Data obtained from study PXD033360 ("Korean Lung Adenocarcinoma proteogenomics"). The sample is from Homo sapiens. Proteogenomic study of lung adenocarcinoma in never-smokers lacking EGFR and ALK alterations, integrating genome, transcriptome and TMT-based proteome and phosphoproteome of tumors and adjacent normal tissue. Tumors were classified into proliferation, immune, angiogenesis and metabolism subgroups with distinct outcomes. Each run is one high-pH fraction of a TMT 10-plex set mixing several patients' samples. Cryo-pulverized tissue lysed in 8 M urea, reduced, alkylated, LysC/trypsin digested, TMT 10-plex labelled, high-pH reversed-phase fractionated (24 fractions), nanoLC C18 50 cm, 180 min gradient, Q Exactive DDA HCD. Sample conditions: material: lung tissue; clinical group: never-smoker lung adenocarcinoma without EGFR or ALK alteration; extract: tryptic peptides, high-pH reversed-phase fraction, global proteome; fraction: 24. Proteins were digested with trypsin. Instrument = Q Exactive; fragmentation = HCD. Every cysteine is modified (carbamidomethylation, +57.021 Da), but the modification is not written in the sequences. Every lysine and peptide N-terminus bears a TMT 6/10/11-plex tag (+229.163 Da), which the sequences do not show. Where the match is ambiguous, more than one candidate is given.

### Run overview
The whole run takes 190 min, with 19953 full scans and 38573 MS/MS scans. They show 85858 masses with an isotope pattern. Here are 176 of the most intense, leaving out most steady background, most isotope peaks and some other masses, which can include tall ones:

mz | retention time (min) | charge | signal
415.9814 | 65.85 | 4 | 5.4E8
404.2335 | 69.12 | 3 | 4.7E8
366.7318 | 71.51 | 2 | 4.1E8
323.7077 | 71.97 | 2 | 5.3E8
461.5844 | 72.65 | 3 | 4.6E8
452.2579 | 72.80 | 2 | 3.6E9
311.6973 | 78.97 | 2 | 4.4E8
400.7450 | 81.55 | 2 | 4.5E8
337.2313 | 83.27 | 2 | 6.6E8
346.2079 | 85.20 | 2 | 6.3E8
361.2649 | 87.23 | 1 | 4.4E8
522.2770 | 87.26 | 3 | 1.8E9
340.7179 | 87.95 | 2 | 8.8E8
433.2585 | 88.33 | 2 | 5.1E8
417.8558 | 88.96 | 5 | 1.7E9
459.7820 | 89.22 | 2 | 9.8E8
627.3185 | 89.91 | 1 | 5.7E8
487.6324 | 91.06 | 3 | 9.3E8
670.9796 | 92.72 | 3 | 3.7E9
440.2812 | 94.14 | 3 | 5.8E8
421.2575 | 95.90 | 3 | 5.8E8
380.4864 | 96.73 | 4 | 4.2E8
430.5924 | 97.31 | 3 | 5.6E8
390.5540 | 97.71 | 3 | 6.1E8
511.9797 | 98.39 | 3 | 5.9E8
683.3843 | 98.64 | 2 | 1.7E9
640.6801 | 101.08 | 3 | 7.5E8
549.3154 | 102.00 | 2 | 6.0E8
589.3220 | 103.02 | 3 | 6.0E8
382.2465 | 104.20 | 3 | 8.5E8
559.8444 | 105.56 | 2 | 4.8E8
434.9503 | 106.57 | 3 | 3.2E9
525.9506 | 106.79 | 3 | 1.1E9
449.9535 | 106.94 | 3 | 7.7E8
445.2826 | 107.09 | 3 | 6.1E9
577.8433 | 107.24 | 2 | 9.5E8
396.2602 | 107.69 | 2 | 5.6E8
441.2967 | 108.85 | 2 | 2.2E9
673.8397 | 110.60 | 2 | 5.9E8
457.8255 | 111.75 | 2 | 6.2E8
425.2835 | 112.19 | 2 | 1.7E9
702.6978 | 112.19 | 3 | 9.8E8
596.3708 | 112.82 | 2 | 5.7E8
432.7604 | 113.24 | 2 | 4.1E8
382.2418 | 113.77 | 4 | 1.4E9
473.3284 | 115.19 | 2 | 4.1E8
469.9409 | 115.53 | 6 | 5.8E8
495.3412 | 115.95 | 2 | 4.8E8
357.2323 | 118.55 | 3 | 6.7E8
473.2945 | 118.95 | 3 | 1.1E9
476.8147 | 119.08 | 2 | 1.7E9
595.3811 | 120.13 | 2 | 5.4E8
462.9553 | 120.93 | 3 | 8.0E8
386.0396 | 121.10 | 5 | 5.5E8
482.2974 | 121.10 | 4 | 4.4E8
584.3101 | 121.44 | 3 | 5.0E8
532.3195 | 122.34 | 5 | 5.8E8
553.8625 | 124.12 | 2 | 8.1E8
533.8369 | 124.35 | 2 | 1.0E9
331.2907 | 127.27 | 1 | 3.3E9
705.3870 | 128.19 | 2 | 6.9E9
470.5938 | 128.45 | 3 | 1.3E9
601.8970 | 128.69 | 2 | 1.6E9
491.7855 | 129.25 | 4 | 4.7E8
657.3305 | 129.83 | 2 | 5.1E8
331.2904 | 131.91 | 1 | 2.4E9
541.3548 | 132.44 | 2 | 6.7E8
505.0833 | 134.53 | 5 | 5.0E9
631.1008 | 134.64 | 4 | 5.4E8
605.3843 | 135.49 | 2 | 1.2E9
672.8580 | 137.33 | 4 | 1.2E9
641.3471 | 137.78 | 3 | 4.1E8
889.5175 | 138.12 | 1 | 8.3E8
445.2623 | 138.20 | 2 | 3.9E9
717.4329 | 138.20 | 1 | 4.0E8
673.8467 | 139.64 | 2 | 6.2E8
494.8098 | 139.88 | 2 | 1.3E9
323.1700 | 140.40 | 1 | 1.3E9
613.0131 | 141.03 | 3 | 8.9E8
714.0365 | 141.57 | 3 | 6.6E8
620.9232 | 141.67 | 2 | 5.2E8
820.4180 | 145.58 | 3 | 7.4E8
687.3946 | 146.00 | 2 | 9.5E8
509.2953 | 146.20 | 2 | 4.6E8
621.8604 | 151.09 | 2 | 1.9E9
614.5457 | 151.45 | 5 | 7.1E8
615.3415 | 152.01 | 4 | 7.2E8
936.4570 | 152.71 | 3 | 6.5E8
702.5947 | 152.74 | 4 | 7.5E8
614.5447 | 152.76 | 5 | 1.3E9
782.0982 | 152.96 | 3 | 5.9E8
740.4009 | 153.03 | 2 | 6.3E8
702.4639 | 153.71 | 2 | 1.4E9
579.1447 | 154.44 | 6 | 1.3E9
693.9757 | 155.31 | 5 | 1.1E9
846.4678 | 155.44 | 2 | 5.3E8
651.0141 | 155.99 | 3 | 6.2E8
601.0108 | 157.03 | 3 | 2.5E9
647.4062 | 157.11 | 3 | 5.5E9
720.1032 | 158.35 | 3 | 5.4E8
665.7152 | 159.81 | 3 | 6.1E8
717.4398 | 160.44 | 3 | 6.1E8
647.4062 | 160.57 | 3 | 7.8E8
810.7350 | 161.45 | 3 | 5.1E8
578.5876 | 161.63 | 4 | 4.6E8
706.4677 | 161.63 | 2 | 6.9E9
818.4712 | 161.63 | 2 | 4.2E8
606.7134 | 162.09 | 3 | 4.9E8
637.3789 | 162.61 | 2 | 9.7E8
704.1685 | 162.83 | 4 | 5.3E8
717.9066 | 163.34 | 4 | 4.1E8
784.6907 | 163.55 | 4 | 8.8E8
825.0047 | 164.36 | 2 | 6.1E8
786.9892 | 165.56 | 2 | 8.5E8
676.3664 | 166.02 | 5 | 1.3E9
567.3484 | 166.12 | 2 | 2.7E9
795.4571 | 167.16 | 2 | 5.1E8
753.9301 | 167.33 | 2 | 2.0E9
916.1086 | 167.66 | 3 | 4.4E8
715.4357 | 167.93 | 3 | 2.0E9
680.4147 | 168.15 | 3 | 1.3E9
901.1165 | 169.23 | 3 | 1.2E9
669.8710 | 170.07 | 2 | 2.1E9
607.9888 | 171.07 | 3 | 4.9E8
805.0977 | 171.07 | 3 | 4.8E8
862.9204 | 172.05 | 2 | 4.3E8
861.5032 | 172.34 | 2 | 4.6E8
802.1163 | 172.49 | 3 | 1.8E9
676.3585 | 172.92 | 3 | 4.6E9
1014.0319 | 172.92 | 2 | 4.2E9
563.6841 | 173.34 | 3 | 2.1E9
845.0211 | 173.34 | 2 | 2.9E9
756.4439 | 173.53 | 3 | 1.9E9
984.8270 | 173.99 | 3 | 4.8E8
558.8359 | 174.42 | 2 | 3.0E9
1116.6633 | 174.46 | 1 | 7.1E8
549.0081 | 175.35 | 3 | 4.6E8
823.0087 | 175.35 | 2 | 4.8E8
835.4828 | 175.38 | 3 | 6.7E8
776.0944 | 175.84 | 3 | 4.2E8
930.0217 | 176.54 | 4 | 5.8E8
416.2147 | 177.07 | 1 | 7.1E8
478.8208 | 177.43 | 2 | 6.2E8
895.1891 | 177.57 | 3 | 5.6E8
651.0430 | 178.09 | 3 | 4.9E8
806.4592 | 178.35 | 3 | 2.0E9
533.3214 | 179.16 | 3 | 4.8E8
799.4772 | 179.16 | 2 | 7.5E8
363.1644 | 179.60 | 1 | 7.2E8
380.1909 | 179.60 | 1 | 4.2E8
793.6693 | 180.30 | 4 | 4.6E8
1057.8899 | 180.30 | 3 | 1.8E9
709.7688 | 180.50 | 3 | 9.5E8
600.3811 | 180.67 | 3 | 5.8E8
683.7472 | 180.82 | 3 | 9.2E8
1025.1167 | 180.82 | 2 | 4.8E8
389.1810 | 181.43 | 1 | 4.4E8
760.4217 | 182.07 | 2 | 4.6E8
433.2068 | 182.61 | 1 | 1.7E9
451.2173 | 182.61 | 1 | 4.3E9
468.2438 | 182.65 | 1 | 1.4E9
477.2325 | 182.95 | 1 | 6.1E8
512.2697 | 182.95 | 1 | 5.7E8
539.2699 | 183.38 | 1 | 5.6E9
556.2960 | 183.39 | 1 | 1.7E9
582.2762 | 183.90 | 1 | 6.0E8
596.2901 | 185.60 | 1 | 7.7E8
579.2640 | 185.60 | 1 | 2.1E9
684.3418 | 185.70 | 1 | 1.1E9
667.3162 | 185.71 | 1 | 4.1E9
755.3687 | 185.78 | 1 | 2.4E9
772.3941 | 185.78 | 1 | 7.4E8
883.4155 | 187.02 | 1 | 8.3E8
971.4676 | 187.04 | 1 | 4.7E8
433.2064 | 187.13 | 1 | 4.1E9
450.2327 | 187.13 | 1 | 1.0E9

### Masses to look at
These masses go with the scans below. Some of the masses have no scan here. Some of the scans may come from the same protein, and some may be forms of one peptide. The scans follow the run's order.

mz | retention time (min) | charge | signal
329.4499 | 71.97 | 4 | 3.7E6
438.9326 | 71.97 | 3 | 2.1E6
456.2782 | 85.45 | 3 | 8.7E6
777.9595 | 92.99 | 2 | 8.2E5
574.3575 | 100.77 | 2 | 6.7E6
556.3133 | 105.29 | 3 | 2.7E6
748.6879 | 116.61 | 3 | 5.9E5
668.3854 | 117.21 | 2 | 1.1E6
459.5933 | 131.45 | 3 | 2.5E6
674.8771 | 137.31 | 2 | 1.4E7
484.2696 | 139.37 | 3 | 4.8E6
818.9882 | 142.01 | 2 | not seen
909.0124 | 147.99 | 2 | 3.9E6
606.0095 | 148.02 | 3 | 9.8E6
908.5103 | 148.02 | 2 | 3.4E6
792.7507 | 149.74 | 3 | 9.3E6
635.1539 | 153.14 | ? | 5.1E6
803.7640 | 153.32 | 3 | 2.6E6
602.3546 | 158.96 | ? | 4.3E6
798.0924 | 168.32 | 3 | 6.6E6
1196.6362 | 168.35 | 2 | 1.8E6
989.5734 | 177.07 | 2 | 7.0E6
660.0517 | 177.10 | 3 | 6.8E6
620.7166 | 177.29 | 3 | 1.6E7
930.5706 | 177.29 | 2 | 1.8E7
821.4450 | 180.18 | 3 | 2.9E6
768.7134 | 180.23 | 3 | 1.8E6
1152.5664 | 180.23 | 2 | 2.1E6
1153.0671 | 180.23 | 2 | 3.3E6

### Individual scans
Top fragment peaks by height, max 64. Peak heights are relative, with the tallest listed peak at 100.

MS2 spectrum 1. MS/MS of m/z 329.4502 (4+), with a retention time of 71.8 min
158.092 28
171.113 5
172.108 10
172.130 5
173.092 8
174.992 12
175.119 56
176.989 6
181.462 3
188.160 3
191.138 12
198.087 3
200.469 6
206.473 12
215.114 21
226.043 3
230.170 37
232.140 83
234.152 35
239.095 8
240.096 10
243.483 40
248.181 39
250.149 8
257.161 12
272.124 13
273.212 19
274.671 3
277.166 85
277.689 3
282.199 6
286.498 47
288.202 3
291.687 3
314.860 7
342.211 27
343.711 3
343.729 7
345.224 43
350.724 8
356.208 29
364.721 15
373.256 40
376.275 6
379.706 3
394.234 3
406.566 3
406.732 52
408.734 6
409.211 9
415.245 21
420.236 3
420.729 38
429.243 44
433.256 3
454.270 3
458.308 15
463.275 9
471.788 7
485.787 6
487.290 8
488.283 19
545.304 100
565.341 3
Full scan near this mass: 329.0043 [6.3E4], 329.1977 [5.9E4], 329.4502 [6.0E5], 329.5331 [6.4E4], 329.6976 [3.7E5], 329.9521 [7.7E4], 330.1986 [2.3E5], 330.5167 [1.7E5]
Matched peaks:
- y1-NH3+, 158.092
- int IG, 171.113
- y1+, 175.119
- b2+++, 181.462
- b3+++, 200.469
- y2-NH3+, 215.114
- tag ion, 230.170
- y2+, 232.140
- b4+++, 243.483
- b5+++, 286.498
- b3-NH3++, 291.687
- y3+, 345.224
- b4-NH3++, 356.208
- b4++, 364.721
- b5-H2O++, 420.236
- b5-NH3++, 420.729
- b5++, 429.243
- y4+, 458.308
- b6++, 485.787
Potential peptides:
* RRGEELIGR (0.99)
Protein: Microtubule-actin cross-linking factor 1, isoforms 1/2/3/4/5 (MACF1, Q9UPN3)

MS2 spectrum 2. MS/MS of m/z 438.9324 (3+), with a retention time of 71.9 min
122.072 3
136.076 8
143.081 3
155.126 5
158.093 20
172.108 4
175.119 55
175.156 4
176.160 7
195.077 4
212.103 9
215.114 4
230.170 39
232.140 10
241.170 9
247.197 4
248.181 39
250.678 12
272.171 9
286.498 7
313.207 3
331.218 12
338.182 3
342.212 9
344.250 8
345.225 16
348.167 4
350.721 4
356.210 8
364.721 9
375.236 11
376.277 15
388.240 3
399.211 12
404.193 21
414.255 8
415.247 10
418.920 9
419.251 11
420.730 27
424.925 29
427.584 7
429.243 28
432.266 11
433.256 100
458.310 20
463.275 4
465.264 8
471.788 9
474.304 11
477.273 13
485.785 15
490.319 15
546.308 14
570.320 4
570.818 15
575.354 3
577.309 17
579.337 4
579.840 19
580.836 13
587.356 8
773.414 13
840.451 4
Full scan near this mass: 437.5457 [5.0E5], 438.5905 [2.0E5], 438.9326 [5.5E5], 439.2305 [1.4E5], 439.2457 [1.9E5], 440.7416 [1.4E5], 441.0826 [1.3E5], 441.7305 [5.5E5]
Same neutral mass as scan 1, at another charge and at about the same time. The peaks in common include that scan's b4++, b5++, b6++, y1+, y2+, y3+ and y4+.
Matched peaks:
- y1-NH3+, 158.093
- y1+, 175.119
- y2-NH3+, 215.114
- tag ion, 230.170
- y2+, 232.140
- y3+, 345.225
- b4-NH3++, 356.210
- b4++, 364.721
- b5-NH3++, 420.730
- b5++, 429.243
- precursor-NH3+++, 433.256
- y4+, 458.310
- y8++, 465.264
- b6-NH3++, 477.273
- b6++, 485.785
- y5-NH3+, 570.320
- y5+, 587.356
- y7+, 773.414
- b5-NH3+, 840.451
Potential peptides:
* RRGEELIGR (0.99)
Protein: Microtubule-actin cross-linking factor 1, isoforms 1/2/3/4/5 (MACF1, Q9UPN3)

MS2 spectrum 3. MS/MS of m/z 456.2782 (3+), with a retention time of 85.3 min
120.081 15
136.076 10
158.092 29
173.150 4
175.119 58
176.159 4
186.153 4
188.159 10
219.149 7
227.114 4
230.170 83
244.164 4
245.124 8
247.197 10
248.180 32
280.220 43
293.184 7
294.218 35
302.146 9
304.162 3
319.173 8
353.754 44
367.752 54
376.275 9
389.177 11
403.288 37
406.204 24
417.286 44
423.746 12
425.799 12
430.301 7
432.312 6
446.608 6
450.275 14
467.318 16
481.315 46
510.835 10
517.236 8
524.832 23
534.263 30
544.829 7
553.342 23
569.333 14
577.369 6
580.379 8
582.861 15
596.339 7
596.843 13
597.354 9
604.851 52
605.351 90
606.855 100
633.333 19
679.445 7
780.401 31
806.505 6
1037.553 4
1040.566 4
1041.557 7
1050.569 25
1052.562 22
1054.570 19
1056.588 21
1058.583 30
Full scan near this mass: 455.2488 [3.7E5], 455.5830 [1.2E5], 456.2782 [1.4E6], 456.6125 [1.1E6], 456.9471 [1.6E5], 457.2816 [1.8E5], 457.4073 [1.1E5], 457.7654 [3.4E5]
Matched peaks:
- imm F, 120.081
- y1-NH3+, 158.092
- y1+, 175.119
- tag ion, 230.170
- y2-NH3+, 245.124
- b1++, 294.218
- y3-NH3+, 302.146
- y3+, 319.173
- b2++, 367.752
- y4-NH3+, 389.177
- y4+, 406.204
- b3++, 417.286
- precursor-H2O+++, 450.275
- b4++, 481.315
- y5-NH3+, 517.236
- b5++, 524.832
- y5+, 534.263
- b6-NH3++, 544.829
- b6++, 553.342
- y6+, 633.333
- y7+, 780.401
Potential peptides:
* KFVQSGSR (0.99)
Protein: Multifunctional procollagen lysine hydroxylase and glycosyltransferase LH3 (PLOD3, O60568)

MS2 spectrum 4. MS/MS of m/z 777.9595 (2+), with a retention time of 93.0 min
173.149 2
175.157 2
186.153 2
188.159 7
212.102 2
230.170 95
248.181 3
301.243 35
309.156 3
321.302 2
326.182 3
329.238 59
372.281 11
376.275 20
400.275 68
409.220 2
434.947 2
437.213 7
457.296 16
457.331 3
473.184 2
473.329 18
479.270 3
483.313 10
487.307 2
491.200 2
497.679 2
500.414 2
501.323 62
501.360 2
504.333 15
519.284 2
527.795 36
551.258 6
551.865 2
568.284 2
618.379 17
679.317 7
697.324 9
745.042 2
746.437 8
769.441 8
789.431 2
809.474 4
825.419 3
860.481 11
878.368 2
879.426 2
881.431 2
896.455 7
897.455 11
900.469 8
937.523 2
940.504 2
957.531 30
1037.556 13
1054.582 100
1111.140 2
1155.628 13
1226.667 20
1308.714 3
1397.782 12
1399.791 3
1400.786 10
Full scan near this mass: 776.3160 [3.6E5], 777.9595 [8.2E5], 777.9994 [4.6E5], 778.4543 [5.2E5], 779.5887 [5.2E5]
Matched peaks:
- int PN, 212.102
- tag ion, 230.170
- a1+, 301.243
- int PPN, 309.156
- b1+, 329.238
- a2+, 372.281
- y1+, 376.275
- b2+, 400.275
- int PPNQ, 437.213
- a3+, 473.329
- y6++, 479.270
- b3-H2O+, 483.313
- y2-NH3+, 487.307
- b3+, 501.323
- y2+, 504.333
- y7-NH3++, 519.284
- y7++, 527.795
- int PPNQN, 551.258
- y3+, 618.379
- int PPNQNQ, 679.317
- y4+, 746.437
- precursor-NH3++, 769.441
- b6+, 809.474
- y5+, 860.481
- b7+, 937.523
- y6-NH3+, 940.504
- y6+, 957.531
- y7-NH3+, 1037.556
- y7+, 1054.582
- y8+, 1155.628
- y9+, 1226.667
Potential peptides:
* VATPPNQNQK (0.90)
Protein: Transmembrane protein 214 (TMEM214, Q6NUQ4)

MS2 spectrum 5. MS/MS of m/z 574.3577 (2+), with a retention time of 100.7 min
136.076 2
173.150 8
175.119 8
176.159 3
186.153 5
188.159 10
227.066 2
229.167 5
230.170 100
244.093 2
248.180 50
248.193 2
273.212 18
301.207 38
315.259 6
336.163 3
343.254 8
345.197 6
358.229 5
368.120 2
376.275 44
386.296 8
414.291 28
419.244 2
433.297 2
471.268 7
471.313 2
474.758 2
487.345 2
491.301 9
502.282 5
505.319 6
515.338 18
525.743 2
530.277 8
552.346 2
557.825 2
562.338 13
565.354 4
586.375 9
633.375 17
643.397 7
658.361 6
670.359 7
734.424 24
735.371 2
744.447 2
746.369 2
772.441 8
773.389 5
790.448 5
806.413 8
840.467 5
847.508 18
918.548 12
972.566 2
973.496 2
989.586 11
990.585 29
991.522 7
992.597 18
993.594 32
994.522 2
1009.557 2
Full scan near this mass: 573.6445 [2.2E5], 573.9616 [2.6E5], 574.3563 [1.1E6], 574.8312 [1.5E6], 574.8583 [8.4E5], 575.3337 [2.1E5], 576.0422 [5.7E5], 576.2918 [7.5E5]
Matched peaks:
- tag ion, 230.170
- a1+, 273.212
- b1+, 301.207
- y1+, 376.275
- a2+, 386.296
- b2+, 414.291
- a3+, 487.345
- y2+, 505.319
- b3+, 515.338
- y3+, 562.338
- precursor-H2O++, 565.354
- b4+, 586.375
- y4+, 633.375
- b5+, 643.397
- y5+, 734.424
- a6+, 744.447
- b6+, 772.441
- y6+, 847.508
Potential peptides:
* ALTAGEK (0.99)
Protein: Guanylate-binding protein 4 (GBP4, Q96PP9) (or a close relative)

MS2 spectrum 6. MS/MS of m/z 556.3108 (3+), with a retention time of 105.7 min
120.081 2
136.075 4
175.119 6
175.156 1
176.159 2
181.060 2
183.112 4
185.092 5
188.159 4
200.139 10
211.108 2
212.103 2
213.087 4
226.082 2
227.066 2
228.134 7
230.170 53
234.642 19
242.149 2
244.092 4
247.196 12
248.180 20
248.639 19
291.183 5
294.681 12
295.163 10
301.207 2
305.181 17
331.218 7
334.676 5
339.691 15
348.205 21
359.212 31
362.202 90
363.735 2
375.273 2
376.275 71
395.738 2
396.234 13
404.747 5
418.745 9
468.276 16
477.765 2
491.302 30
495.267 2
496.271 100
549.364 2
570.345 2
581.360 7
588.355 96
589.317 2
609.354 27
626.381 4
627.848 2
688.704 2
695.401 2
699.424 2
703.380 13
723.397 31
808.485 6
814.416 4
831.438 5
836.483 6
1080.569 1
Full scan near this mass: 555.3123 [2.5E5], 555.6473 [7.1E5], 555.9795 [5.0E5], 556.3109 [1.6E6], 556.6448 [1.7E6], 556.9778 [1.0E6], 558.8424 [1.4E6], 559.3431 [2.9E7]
Matched peaks:
- int DP-CO, 185.092
- int LN-CO, 200.139
- int DP, 213.087
- int LN, 228.134
- tag ion, 230.170
- int IQ, 242.149
- int QD, 244.092
- b2++, 248.639
- y3++, 294.681
- b3++, 305.181
- a1+, 331.218
- b1+, 359.212
- b4++, 362.202
- y1+, 376.275
- b5++, 418.745
- a2+, 468.276
- y2+, 491.302
- b2+, 496.271
- y3-H2O+, 570.345
- a3+, 581.360
- y3+, 588.355
- b3+, 609.354
- a4+, 695.401
- y4+, 703.380
- b4+, 723.397
- a5+, 808.485
- y5-NH3+, 814.416
- y5+, 831.438
- b5+, 836.483
Potential peptides:
* EHLNIQDPDK (0.99)
Protein: Spermatogenesis-defective protein 39 homolog (VIPAS39, Q9H9C1)

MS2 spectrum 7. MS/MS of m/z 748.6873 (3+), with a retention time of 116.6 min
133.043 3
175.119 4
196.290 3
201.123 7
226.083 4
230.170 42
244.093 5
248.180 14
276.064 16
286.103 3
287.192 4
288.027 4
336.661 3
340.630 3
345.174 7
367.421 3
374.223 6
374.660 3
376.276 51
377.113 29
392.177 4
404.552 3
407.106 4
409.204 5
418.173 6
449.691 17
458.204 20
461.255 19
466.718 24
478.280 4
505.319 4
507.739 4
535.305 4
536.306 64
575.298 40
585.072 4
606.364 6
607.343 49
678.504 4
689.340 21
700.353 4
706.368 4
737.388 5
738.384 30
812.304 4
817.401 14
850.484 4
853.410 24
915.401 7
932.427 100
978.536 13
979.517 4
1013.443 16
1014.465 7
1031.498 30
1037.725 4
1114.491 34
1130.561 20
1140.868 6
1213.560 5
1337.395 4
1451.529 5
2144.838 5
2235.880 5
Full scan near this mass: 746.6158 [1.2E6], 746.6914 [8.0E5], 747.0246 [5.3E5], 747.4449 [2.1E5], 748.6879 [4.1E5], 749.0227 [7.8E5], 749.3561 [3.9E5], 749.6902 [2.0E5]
Matched peaks:
- imm C(cam), 133.043
- int VT, 201.123
- tag ion, 230.170
- int QD, 244.093
- int CD, 276.064
- b1+, 287.192
- b2+, 374.223
- y1+, 376.276
- int TCD, 377.113
- int CDM, 407.106
- b3+, 461.255
- y2+, 536.306
- b4+, 575.298
- y3+, 607.343
- b5+, 689.340
- y4+, 738.384
- b6+, 817.401
- y5+, 853.410
- b7-NH3+, 915.401
- b7+, 932.427
- y6+, 1013.443
- b8-NH3+, 1014.465
- b8+, 1031.498
- y7+, 1114.491
- b9+, 1130.561
- y8+, 1213.560
Potential peptides:
* GSSNNQDVVTCDMACK (0.99)
Protein: Transmembrane protein 214 (TMEM214, Q6NUQ4)

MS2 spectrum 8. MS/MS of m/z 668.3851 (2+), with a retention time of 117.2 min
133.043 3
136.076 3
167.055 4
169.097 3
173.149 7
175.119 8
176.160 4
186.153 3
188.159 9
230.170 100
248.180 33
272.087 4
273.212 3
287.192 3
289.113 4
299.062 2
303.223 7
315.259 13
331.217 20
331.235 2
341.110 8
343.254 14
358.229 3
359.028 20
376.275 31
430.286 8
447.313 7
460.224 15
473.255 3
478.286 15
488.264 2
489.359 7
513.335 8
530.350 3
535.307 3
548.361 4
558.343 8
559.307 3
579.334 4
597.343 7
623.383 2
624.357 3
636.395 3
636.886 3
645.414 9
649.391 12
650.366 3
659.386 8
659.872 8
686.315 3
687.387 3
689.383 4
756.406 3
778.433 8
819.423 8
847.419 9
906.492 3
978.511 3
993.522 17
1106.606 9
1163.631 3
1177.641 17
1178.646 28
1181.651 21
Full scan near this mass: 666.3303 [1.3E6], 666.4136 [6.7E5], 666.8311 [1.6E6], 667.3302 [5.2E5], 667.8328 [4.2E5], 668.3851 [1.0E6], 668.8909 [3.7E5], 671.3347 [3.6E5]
Matched peaks:
- imm C(cam), 133.043
- tag ion, 230.170
- a1+, 315.259
- b1+, 343.254
- y1+, 376.275
- b2+, 430.286
- y6-H2O++, 488.264
- y2+, 489.359
- a3+, 530.350
- b3+, 558.343
- y3+, 649.391
- precursor-H2O++, 659.386
- precursor-NH3++, 659.872
- b4+, 687.387
- y4+, 778.433
- a5+, 819.423
- b5+, 847.419
- y5+, 906.492
- y6+, 993.522
Potential peptides:
* LSQECLK (0.90)
Protein: Tripartite motif-containing protein 14 (TRIM14, Q14142)

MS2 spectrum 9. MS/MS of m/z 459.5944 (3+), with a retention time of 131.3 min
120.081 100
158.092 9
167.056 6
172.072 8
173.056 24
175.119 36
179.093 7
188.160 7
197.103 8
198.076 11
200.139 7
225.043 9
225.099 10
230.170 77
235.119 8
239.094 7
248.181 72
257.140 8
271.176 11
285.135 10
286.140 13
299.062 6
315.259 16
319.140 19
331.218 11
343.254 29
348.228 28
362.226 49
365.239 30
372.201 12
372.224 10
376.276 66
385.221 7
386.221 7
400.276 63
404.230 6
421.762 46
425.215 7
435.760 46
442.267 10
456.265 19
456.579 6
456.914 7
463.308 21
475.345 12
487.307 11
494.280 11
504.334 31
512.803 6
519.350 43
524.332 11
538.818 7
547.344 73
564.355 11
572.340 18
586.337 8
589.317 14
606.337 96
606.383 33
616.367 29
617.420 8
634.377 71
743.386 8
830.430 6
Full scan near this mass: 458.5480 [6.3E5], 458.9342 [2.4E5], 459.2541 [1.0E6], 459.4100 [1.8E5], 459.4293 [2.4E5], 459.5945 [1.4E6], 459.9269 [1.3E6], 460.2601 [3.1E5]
Matched peaks:
- imm F, 120.081
- y1-NH3+, 158.092
- int GN, 172.072
- y1+, 175.119
- int SH-CO, 197.103
- int SH, 225.099
- tag ion, 230.170
- int HF-CO, 257.140
- y2-NH3+, 271.176
- int HF, 285.135
- a1+, 315.259
- int FGN, 319.140
- b1+, 343.254
- y6++, 372.201
- y3-NH3+, 385.221
- b5++, 386.221
- b2+, 400.276
- a3+, 519.350
- b3+, 547.344
- y5+, 606.337
- a4+, 606.383
- b4-H2O+, 616.367
- b4+, 634.377
- y7+, 830.430
Potential peptides:
* LGFSHFGNIR (0.99)
Protein: Liprin-beta-2 (PPFIBP2, Q8ND30)

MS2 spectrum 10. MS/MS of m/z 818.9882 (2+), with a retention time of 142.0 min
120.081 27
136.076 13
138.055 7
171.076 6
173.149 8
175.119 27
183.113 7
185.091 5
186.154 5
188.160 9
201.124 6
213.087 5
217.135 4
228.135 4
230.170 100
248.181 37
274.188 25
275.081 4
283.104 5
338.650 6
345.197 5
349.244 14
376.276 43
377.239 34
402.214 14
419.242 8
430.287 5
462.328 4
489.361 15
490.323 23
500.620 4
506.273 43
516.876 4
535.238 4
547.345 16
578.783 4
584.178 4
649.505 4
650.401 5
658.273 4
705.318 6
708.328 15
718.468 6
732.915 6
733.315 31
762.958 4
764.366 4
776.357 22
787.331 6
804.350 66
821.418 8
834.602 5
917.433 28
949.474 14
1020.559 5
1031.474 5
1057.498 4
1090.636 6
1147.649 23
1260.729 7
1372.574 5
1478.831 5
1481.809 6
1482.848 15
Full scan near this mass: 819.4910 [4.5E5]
Matched peaks:
- imm F, 120.081
- tag ion, 230.170
- a1+, 349.244
- y1+, 376.276
- b1+, 377.239
- a2+, 462.328
- y2+, 489.361
- b2+, 490.323
- b3+, 547.345
- y4+, 718.468
- b8+, 1020.559
- y8+, 1090.636
- y9+, 1147.649
- y10+, 1260.729
Potential peptides:
* FLGPSTSTQIK (0.99)
Protein: BTB/POZ domain-containing protein KCTD18 (KCTD18, Q6PI47)

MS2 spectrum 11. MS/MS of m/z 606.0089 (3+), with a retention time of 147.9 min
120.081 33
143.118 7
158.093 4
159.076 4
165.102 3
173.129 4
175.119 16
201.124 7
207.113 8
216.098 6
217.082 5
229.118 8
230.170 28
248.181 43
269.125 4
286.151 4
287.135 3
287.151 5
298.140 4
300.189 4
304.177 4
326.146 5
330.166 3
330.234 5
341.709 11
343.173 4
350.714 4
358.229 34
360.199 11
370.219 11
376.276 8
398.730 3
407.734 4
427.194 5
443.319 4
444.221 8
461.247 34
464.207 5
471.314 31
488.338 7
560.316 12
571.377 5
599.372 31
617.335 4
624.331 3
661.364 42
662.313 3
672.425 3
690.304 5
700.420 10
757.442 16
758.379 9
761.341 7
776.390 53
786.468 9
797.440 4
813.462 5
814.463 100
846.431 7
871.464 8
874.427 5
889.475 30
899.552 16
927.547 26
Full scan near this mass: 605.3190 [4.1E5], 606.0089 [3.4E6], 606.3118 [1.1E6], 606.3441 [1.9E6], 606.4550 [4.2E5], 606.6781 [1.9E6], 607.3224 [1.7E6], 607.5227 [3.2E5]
Matched peaks:
- y1-NH3+, 158.093
- int TG, 159.076
- int TV-CO, 173.129
- y1+, 175.119
- int TV, 201.124
- int TGG, 216.098
- int DT, 217.082
- int ID, 229.118
- tag ion, 230.170
- int QTG-H2O, 269.125
- y2-NH3+, 286.151
- int QTG, 287.135
- int IDT, 330.166
- a1+, 330.234
- y3-NH3+, 343.173
- b1+, 358.229
- y3+, 360.199
- a2+, 443.319
- y4-NH3+, 444.221
- y4+, 461.247
- b2+, 471.314
- y5+, 560.316
- a3+, 571.377
- b3+, 599.372
- y6+, 661.364
- a4+, 672.425
- b4+, 700.420
- b5+, 757.442
- y7-H2O+, 758.379
- y7+, 776.390
- a6+, 786.468
- b6-NH3+, 797.440
- b6+, 814.463
- y8-H2O+, 871.464
- y8+, 889.475
- a7+, 899.552
- b7+, 927.547
Potential peptides:
* QLQTGGIIDTVTGQR (0.99)
Protein: Microtubule-actin cross-linking factor 1, isoforms 1/2/3/4/5 (MACF1, Q9UPN3)

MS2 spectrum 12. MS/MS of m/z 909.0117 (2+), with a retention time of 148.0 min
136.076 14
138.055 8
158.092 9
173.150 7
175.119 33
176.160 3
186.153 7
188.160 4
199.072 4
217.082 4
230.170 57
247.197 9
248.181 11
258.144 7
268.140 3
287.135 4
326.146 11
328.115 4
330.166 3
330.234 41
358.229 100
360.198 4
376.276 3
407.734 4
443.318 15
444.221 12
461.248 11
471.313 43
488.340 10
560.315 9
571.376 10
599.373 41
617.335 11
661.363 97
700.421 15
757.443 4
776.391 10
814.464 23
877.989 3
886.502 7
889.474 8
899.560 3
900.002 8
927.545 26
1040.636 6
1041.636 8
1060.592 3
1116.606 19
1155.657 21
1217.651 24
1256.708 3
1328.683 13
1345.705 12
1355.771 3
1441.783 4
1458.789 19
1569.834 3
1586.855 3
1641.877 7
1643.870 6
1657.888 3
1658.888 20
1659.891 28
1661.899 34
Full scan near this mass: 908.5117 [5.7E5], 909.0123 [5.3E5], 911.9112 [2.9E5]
Matched peaks:
- y1-NH3+, 158.092
- y1+, 175.119
- int DT-H2O, 199.072
- int DT, 217.082
- tag ion, 230.170
- int VTG, 258.144
- int QTG, 287.135
- int IDT, 330.166
- a1+, 330.234
- b1+, 358.229
- y3+, 360.198
- a2+, 443.318
- y4-NH3+, 444.221
- y4+, 461.248
- b2+, 471.313
- y5+, 560.315
- a3+, 571.376
- b3+, 599.373
- y6+, 661.363
- b4+, 700.421
- b5+, 757.443
- y7+, 776.391
- b6+, 814.464
- y8+, 889.474
- precursor-NH3++, 900.002
- b7+, 927.545
- b8+, 1040.636
- b8+ iso1, 1041.636
- y11+, 1116.606
- b9+, 1155.657
- y12+, 1217.651
- b10+, 1256.708
- y13-NH3+, 1328.683
- y13+, 1345.705
- b11+, 1355.771
- y14+, 1458.789
Potential peptides:
* QLQTGGIIDTVTGQR as its M+1 isotope (0.99)
Protein: Microtubule-actin cross-linking factor 1, isoforms 1/2/3/4/5 (MACF1, Q9UPN3)

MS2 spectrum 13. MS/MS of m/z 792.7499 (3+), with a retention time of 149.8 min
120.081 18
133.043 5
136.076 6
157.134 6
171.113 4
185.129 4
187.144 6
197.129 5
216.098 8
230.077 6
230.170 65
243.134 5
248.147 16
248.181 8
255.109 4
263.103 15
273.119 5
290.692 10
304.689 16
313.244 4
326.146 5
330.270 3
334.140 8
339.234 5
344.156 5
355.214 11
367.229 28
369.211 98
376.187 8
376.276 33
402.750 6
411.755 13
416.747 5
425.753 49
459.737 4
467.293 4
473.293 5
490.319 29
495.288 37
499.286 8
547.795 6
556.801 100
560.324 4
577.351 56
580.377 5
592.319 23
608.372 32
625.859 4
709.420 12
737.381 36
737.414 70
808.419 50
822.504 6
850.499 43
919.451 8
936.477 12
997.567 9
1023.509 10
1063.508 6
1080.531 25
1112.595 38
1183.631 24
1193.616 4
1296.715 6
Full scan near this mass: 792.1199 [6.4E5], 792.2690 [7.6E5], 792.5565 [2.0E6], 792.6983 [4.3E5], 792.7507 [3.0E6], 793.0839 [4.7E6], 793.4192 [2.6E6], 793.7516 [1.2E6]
Matched peaks:
- imm F, 120.081
- imm C(cam), 133.043
- int AL-CO, 157.134
- int LG, 171.113
- int AL, 185.129
- int SQ, 216.098
- tag ion, 230.170
- int LE, 243.134
- b2++, 248.147
- int GSQ-H2O, 255.109
- int FD, 263.103
- int GSQ, 273.119
- b3++, 304.689
- int FDA, 334.140
- a1+, 339.234
- int GSQA, 344.156
- b1+, 367.229
- b4++, 369.211
- int IFD, 376.187
- y1+, 376.276
- b5-H2O++, 416.747
- b5++, 425.753
- y6-H2O++, 459.737
- a2+, 467.293
- y2-NH3+, 473.293
- y2+, 490.319
- b2+, 495.288
- b6++, 499.286
- b7-H2O++, 547.795
- b7++, 556.801
- y3-NH3+, 560.324
- y3+, 577.351
- a3+, 580.377
- b8++, 592.319
- b3+, 608.372
- a4+, 709.420
- y4+, 737.381
- b4+, 737.414
- y5+, 808.419
- a5+, 822.504
- b5+, 850.499
- y6-NH3+, 919.451
- y6+, 936.477
- b6+, 997.567
- y7+, 1023.509
- y8-NH3+, 1063.508
- y8+, 1080.531
- b7+, 1112.595
- b8+, 1183.631
- y9+, 1193.616
- b9+, 1296.715
Potential peptides:
* HQLEIFDALGSQACSNK (0.99)
Protein: Microtubule-actin cross-linking factor 1, isoforms 1/2/3/4/5 (MACF1, Q9UPN3)

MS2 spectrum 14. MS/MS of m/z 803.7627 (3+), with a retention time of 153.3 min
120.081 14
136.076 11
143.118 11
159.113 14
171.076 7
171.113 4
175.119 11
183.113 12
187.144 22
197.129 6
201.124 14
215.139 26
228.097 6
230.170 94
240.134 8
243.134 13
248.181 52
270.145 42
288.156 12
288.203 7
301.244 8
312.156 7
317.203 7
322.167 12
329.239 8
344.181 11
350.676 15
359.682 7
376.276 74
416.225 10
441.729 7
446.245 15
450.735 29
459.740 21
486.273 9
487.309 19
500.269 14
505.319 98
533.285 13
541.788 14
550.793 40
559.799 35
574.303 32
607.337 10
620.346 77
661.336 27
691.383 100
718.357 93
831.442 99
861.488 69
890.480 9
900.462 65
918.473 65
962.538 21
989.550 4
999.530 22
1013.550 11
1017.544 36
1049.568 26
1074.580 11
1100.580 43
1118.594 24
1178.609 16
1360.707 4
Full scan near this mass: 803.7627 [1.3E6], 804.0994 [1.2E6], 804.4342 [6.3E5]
Matched peaks:
- int GL-CO, 143.118
- int GL, 171.113
- int LS-H2O, 183.113
- int TL-CO, 187.144
- int TL-H2O, 197.129
- int LS, 201.124
- int TL, 215.139
- tag ion, 230.170
- int LE, 243.134
- int SVT-H2O, 270.145
- int SVT, 288.156
- b1+, 317.203
- int TLE, 344.181
- y1+, 376.276
- b2+, 446.245
- y2-H2O+, 487.309
- y2+, 505.319
- b3+, 574.303
- y3+, 620.346
- b4+, 661.336
- y4+, 691.383
- b5+, 718.357
- b6+, 831.442
- y6+, 861.488
- a7+, 890.480
- b7-H2O+, 900.462
- b7+, 918.473
- y7+, 962.538
- a8+, 989.550
- b8-H2O+, 999.530
- b8+, 1017.544
- y8+, 1049.568
- b9-H2O+, 1100.580
- b9+, 1118.594
- y9+, 1178.609
- b11+, 1360.707
Potential peptides:
* SEQSGLSVTLESTGLADEK (0.99)
Protein: BLOC-2 complex member HPS3 (HPS3, Q969F9)

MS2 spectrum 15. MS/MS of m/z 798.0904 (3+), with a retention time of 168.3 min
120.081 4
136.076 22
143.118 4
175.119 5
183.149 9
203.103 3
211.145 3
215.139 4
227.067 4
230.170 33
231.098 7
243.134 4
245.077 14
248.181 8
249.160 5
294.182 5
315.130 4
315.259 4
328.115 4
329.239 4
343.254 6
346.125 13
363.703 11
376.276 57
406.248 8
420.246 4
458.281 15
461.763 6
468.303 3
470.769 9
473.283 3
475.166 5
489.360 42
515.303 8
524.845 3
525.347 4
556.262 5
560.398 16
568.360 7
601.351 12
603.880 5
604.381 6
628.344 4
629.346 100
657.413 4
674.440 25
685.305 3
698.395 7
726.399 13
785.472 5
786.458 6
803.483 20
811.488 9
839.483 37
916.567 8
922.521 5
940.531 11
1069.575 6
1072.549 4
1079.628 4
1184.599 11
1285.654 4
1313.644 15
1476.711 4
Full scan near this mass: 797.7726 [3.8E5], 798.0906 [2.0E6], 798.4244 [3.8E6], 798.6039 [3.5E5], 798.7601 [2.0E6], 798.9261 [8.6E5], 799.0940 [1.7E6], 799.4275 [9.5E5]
Matched peaks:
- imm Y, 136.076
- int PI-CO, 183.149
- int TE-CO, 203.103
- int PI, 211.145
- int IT, 215.139
- int ED-H2O, 227.067
- tag ion, 230.170
- int TE, 231.098
- int LE, 243.134
- int ED, 245.077
- int ENA, 315.130
- a1+, 315.259
- int TED-H2O, 328.115
- b1+, 343.254
- int TED, 346.125
- y1+, 376.276
- b2+, 458.281
- int TEDE, 475.166
- y2+, 489.360
- b3+, 515.303
- int PITED, 556.262
- y3+, 560.398
- a4+, 601.351
- b4+, 629.346
- y4-NH3+, 657.413
- y4+, 674.440
- int PITEDE, 685.305
- b5+, 726.399
- y5-H2O+, 785.472
- y5-NH3+, 786.458
- y5+, 803.483
- a6+, 811.488
- b6+, 839.483
- y6+, 916.567
- b7-H2O+, 922.521
- b7+, 940.531
- b8+, 1069.575
- y7+, 1079.628
- b9+, 1184.599
- a10+, 1285.654
- b10+, 1313.644
- b11+, 1476.711
Potential peptides:
* LDGNPITEDEYLENALK (0.99)
Protein: Guanylate-binding protein 4 (GBP4, Q96PP9)

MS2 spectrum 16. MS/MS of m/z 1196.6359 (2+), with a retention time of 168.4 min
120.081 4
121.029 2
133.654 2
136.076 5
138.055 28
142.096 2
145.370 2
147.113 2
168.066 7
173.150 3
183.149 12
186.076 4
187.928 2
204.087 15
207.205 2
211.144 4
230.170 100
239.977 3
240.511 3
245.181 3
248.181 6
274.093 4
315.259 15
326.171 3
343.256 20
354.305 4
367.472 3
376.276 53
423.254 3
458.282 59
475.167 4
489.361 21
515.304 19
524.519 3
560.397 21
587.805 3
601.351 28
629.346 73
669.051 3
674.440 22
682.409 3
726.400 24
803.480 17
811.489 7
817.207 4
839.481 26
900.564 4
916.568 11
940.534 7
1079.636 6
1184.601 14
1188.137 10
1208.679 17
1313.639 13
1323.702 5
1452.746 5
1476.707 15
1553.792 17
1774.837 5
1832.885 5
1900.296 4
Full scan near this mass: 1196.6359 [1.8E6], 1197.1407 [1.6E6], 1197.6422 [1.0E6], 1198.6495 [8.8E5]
Same neutral mass as scan 15, at another charge and at about the same time. The peaks in common include scan 15's b11+, y1+, y2+, y3+, y4+, y5+, y6+ and y7+.
Matched peaks:
- imm Y, 136.076
- int PI-CO, 183.149
- int PI, 211.144
- tag ion, 230.170
- a1+, 315.259
- b1+, 343.256
- y1+, 376.276
- b2+, 458.282
- int TEDE, 475.167
- y2+, 489.361
- b3+, 515.304
- y3+, 560.397
- a4+, 601.351
- b4+, 629.346
- y4+, 674.440
- b5+, 726.400
- y5+, 803.480
- a6+, 811.489
- b6+, 839.481
- y6+, 916.568
- b7+, 940.534
- y7+, 1079.636
- b9+, 1184.601
- y8+, 1208.679
- b10+, 1313.639
- y9+, 1323.702
- y10+, 1452.746
- b11+, 1476.707
- y11+, 1553.792
- b14+, 1832.885
Potential peptides:
* LDGNPITEDEYLENALK (0.99)
Protein: Guanylate-binding protein 4 (GBP4, Q96PP9)

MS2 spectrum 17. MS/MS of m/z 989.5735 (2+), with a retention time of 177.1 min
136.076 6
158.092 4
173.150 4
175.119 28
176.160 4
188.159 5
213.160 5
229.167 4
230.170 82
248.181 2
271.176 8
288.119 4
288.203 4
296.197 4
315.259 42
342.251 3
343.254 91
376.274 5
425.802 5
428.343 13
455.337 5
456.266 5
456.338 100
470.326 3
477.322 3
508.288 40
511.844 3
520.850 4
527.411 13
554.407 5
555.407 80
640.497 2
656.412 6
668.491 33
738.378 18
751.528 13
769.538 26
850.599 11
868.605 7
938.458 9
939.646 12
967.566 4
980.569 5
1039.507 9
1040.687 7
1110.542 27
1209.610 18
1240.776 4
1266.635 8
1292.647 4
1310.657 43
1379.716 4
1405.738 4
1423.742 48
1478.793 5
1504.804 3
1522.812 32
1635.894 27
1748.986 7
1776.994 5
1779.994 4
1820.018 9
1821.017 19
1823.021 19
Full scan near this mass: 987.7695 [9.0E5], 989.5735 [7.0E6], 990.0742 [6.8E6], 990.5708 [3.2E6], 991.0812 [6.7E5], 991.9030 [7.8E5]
Matched peaks:
- imm Y, 136.076
- y1-NH3+, 158.092
- y1+, 175.119
- int LV, 213.160
- tag ion, 230.170
- y2-NH3+, 271.176
- int TEG, 288.119
- y2+, 288.203
- a1+, 315.259
- b1+, 343.254
- a2+, 428.343
- b2+, 456.338
- y4+, 508.288
- a3+, 527.411
- b3+, 555.407
- a4+, 640.497
- b4+, 668.491
- y6+, 738.378
- b5-H2O+, 751.528
- b5+, 769.538
- b6-H2O+, 850.599
- b6+, 868.605
- y8+, 938.458
- b7+, 939.646
- precursor-H2O++, 980.569
- y9+, 1039.507
- b8+, 1040.687
- y10+, 1110.542
- y11+, 1209.610
- b10+, 1240.776
- y12-H2O+, 1292.647
- y12+, 1310.657
- y13-H2O+, 1405.738
- y13+, 1423.742
- y14-H2O+, 1504.804
- y14+, 1522.812
- y15+, 1635.894
Potential peptides:
* LLVITVATAETEGYLR (0.99)
Protein: Multifunctional procollagen lysine hydroxylase and glycosyltransferase LH3 (PLOD3, O60568)

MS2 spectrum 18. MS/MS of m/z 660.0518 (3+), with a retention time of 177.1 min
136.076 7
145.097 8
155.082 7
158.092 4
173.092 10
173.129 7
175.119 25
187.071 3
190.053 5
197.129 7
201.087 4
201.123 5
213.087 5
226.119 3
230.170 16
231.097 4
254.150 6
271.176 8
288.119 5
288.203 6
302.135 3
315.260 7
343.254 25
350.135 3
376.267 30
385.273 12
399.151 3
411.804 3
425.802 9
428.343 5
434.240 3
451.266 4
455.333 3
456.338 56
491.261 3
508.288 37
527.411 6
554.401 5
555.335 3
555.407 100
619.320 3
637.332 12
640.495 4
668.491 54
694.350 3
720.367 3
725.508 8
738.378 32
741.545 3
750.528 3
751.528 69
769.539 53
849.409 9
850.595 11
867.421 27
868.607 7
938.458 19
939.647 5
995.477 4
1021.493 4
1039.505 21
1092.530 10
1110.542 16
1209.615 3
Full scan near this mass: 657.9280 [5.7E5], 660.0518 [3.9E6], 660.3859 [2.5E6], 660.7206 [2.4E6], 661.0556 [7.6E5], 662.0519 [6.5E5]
The same neutral mass as scan 17, at another charge and at about the same time. The peaks in common include scan 17's y1+, y2+, y4+, y6+, y8+, y9+, y10+ and y11+.
Matched peaks:
- imm Y, 136.076
- int AT-CO, 145.097
- int AT-H2O, 155.082
- y1-NH3+, 158.092
- int AT, 173.092
- int TV-CO, 173.129
- y1+, 175.119
- int EG, 187.071
- int AE, 201.087
- int TV, 201.123
- int ET-H2O, 213.087
- tag ion, 230.170
- int ET, 231.097
- y2-NH3+, 271.176
- int TEG, 288.119
- y2+, 288.203
- int TAE, 302.135
- a1+, 315.260
- b1+, 343.254
- int EGY, 350.135
- a2+, 428.343
- y3-NH3+, 434.240
- y3+, 451.266
- b2+, 456.338
- y4-NH3+, 491.261
- y4+, 508.288
- a3+, 527.411
- b3+, 555.407
- y5-H2O+, 619.320
- y5+, 637.332
- a4+, 640.495
- b4+, 668.491
- y6-H2O+, 720.367
- y6+, 738.378
- a5+, 741.545
- b5-H2O+, 751.528
- b5+, 769.539
- y7-H2O+, 849.409
- b6-H2O+, 850.595
- y7+, 867.421
- b6+, 868.607
- y8+, 938.458
- b7+, 939.647
- y9-H2O+, 1021.493
- y9+, 1039.505
- y10-H2O+, 1092.530
- y10+, 1110.542
- y11+, 1209.615
Potential peptides:
* LLVITVATAETEGYLR (0.99)
Protein: Multifunctional procollagen lysine hydroxylase and glycosyltransferase LH3 (PLOD3, O60568)

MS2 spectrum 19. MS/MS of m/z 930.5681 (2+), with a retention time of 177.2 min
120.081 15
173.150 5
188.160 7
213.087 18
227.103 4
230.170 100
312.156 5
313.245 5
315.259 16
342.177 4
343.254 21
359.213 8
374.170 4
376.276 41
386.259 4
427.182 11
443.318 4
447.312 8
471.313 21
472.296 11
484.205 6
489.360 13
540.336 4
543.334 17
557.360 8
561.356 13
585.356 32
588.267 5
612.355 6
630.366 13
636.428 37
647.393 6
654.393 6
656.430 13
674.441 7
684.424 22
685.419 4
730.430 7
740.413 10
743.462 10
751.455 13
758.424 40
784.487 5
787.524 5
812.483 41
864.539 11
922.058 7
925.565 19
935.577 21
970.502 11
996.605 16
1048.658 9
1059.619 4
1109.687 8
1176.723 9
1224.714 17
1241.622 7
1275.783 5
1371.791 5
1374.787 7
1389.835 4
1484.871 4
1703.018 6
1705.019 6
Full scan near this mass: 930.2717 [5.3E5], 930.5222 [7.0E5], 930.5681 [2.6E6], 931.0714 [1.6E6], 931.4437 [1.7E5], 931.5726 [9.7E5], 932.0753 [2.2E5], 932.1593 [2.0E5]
Matched peaks:
- imm F, 120.081
- tag ion, 230.170
- a1+, 315.259
- int QNV, 342.177
- b1+, 343.254
- y1+, 376.276
- a2+, 443.318
- b2+, 471.313
- y2+, 489.360
- a3+, 557.360
- b3+, 585.356
- y3+, 636.428
- a4+, 656.430
- b4+, 684.424
- y4+, 751.455
- a5+, 784.487
- b5+, 812.483
- y5+, 864.539
- precursor-NH3++, 922.058
- b6+, 925.565
- y6+, 935.577
- b7+, 996.605
- y7+, 1048.658
- b8+, 1109.687
- y8+, 1176.723
- b9+, 1224.714
- y9+, 1275.783
- b10+, 1371.791
- y10+, 1389.835
- b11+, 1484.871
Potential peptides:
* LQNVQIALDFLK (0.99)
Protein: Microtubule-actin cross-linking factor 1, isoforms 1/2/3/4/5 (MACF1, Q9UPN3)

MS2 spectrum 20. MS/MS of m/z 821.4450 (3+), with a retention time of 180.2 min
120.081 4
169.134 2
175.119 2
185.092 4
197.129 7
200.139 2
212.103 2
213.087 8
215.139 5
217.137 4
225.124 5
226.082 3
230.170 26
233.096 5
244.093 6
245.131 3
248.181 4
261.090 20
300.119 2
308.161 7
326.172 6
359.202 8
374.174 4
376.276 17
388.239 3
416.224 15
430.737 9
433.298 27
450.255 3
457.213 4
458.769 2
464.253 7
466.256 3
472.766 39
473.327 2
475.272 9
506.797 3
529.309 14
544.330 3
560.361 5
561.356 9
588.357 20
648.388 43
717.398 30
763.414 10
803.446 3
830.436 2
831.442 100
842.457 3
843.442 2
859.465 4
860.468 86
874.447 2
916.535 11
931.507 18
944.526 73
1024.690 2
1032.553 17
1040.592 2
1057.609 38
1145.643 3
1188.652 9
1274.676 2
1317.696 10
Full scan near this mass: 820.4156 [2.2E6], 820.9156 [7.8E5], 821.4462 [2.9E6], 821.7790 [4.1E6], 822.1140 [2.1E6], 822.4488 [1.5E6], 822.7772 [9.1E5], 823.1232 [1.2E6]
Matched peaks:
- int PD-CO, 185.092
- int IT-H2O, 197.129
- int PD, 213.087
- int IT, 215.139
- int IM-CO, 217.137
- int EN-H2O, 226.082
- tag ion, 230.170
- int ME-CO, 233.096
- int EN, 244.093
- int IM, 245.131
- int ME, 261.090
- int PDS, 300.119
- int IME, 374.174
- y1+, 376.276
- b2+, 388.239
- y6++, 430.737
- y2+, 433.298
- y7++, 466.256
- b3+, 475.272
- y3-NH3+, 544.330
- a4+, 560.361
- y3+, 561.356
- b4+, 588.357
- y4+, 648.388
- b5+, 717.398
- y5+, 763.414
- a6+, 803.446
- b6+, 831.442
- y6-H2O+, 842.457
- y6-NH3+, 843.442
- y6+, 860.468
- a7+, 916.535
- y7+, 931.507
- b7+, 944.526
- y8+, 1032.553
- b8-NH3+, 1040.592
- b8+, 1057.609
- y9+, 1145.643
- b9+, 1188.652
- y10+, 1274.676
- b10+, 1317.696
Potential peptides:
* GTSLENLIMEITAPDSQGK (0.99)
Protein: Microtubule-actin cross-linking factor 1, isoforms 1/2/3/4/5 (MACF1, Q9UPN3)

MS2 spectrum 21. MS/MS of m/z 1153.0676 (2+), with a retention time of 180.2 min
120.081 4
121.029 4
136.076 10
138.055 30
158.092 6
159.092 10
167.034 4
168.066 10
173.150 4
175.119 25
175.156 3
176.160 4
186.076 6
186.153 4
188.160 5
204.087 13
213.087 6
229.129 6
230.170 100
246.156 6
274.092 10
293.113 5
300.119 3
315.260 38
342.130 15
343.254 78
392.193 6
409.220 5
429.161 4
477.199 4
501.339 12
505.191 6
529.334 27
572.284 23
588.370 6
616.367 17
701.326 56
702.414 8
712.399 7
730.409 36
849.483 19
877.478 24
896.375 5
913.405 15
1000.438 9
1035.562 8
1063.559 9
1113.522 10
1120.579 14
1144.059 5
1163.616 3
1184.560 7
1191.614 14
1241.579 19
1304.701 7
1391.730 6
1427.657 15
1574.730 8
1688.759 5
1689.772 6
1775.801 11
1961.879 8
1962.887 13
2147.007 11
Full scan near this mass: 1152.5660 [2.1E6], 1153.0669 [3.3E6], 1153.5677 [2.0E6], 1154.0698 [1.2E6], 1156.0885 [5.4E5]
Matched peaks:
- imm F, 120.081
- imm Y, 136.076
- y1-NH3+, 158.092
- imm W, 159.092
- y1+, 175.119
- int PD, 213.087
- y2-NH3+, 229.129
- tag ion, 230.170
- y2+, 246.156
- int EY, 293.113
- int SPD, 300.119
- a1+, 315.260
- int PDE, 342.130
- b1+, 343.254
- y3-NH3+, 392.193
- y3+, 409.220
- int SPDE, 429.161
- a2+, 501.339
- int PDEY, 505.191
- b2+, 529.334
- y4+, 572.284
- a3+, 588.370
- b3+, 616.367
- y5+, 701.326
- a4+, 702.414
- b4-H2O+, 712.399
- b4+, 730.409
- a5+, 849.483
- b5+, 877.478
- y7-NH3+, 896.375
- y7+, 913.405
- y8+, 1000.438
- a6+, 1035.562
- b6+, 1063.559
- y9+, 1113.522
- b7+, 1120.579
- precursor-NH3++, 1144.059
- a8+, 1163.616
- y10+, 1184.560
- b8+, 1191.614
- y11+, 1241.579
- b9+, 1304.701
- b10+, 1391.730
- y12+, 1427.657
- y13+, 1574.730
- y14+, 1688.759
- y14+ iso1, 1689.772
- y15+, 1775.801
- y16+, 1961.879
- y16+ iso1, 1962.887
Potential peptides:
* LWSNFWGALSPDEYYAR as its M+1 isotope (0.99)
Protein: Multifunctional procollagen lysine hydroxylase and glycosyltransferase LH3 (PLOD3, O60568)

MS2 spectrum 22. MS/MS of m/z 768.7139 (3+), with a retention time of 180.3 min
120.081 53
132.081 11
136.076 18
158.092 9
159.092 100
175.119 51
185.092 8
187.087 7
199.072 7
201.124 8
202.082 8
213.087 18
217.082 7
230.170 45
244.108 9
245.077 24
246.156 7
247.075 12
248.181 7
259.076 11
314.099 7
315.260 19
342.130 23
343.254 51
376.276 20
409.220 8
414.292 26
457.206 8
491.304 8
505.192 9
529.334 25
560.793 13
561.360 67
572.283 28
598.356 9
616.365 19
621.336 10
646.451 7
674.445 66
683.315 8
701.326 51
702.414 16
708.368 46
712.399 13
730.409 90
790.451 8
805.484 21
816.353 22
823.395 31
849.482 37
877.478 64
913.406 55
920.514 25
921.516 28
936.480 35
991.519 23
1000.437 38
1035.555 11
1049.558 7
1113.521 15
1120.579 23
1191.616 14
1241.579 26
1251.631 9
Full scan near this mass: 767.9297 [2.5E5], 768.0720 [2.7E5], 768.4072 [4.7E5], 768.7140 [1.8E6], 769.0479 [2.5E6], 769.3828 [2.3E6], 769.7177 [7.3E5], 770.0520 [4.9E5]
Matched peaks:
- imm F, 120.081
- imm Y, 136.076
- y1-NH3+, 158.092
- imm W, 159.092
- y1+, 175.119
- int SP, 185.092
- int LS, 201.124
- int SN, 202.082
- int PD, 213.087
- int DE-CO, 217.082
- tag ion, 230.170
- int WG, 244.108
- int DE, 245.077
- y2+, 246.156
- a1+, 315.260
- int PDE, 342.130
- b1+, 343.254
- y3+, 409.220
- y7++, 457.206
- int PDEY, 505.192
- b2+, 529.334
- y4+, 572.283
- b3-H2O+, 598.356
- b3+, 616.365
- y5-H2O+, 683.315
- y5+, 701.326
- a4+, 702.414
- b4-H2O+, 712.399
- b4+, 730.409
- y6+, 816.353
- a5+, 849.482
- b5+, 877.478
- y7+, 913.406
- y8+, 1000.437
- y9+, 1113.521
- b7+, 1120.579
- b8+, 1191.616
- y11+, 1241.579
Potential peptides:
* LWSNFWGALSPDEYYAR (0.99)
Protein: Multifunctional procollagen lysine hydroxylase and glycosyltransferase LH3 (PLOD3, O60568)

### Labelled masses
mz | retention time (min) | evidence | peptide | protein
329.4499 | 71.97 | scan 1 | RRGEELIGR | MACF1
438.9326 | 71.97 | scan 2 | RRGEELIGR | MACF1
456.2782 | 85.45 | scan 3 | KFVQSGSR | PLOD3
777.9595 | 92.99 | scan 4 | VATPPNQNQK | TMEM214
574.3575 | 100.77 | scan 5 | ALTAGEK | GBP4 (or a close relative)
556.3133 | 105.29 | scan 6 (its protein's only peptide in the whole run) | EHLNIQDPDK | VIPAS39 (rests on one peptide)
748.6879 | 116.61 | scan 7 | GSSNNQDVVTCDMACK | TMEM214
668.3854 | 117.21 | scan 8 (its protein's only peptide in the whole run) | LSQECLK | TRIM14 (rests on one peptide)
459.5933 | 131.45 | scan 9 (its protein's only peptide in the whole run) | LGFSHFGNIR | PPFIBP2 (rests on one peptide)
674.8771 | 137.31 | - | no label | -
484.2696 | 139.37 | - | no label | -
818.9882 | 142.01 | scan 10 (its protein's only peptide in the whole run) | FLGPSTSTQIK | KCTD18 (rests on one peptide)
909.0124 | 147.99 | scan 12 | QLQTGGIIDTVTGQR as its M+1 isotope | MACF1
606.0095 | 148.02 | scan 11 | QLQTGGIIDTVTGQR | MACF1
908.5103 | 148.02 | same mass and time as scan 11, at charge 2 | QLQTGGIIDTVTGQR | MACF1
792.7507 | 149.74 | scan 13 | HQLEIFDALGSQACSNK | MACF1
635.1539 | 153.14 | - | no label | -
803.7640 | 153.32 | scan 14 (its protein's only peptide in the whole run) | SEQSGLSVTLESTGLADEK | HPS3 (rests on one peptide)
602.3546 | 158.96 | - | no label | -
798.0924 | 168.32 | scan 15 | LDGNPITEDEYLENALK | GBP4
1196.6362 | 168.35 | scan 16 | LDGNPITEDEYLENALK | GBP4
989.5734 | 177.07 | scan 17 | LLVITVATAETEGYLR | PLOD3
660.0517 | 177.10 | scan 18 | LLVITVATAETEGYLR | PLOD3
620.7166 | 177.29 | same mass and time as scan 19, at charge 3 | LQNVQIALDFLK | MACF1
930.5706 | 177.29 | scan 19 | LQNVQIALDFLK | MACF1
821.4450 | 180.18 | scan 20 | GTSLENLIMEITAPDSQGK | MACF1
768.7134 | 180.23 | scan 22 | LWSNFWGALSPDEYYAR | PLOD3
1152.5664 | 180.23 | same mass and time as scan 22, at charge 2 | LWSNFWGALSPDEYYAR | PLOD3
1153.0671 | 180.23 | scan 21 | LWSNFWGALSPDEYYAR as its M+1 isotope | PLOD3

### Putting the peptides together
- Scans 1, 2, 11, 12, 13, 19 and 20: 5 peptides of Microtubule-actin cross-linking factor 1, isoforms 1/2/3/4/5 (MACF1, Q9UPN3). These scans cover residues 136-147, 1812-1826, 4390-4408, 5036-5052 and 5953-5961 of its 7388 residues.
- Scans 3, 17, 18, 21 and 22: 3 peptides of Multifunctional procollagen lysine hydroxylase and glycosyltransferase LH3 (PLOD3, O60568). These scans cover residues 39-54, 128-135 and 424-440 of its 738 residues.
- Scans 4 and 7: 2 peptides of Transmembrane protein 214 (TMEM214, Q6NUQ4). These scans cover residues 95-104 and 454-469 of its 689 residues.
- Scans 5, 15 and 16: 2 peptides of Guanylate-binding protein 4 (GBP4, Q96PP9). These scans cover residues 204-220 and 495-501 of its 640 residues. 1 of the peptides could also come from a close relative.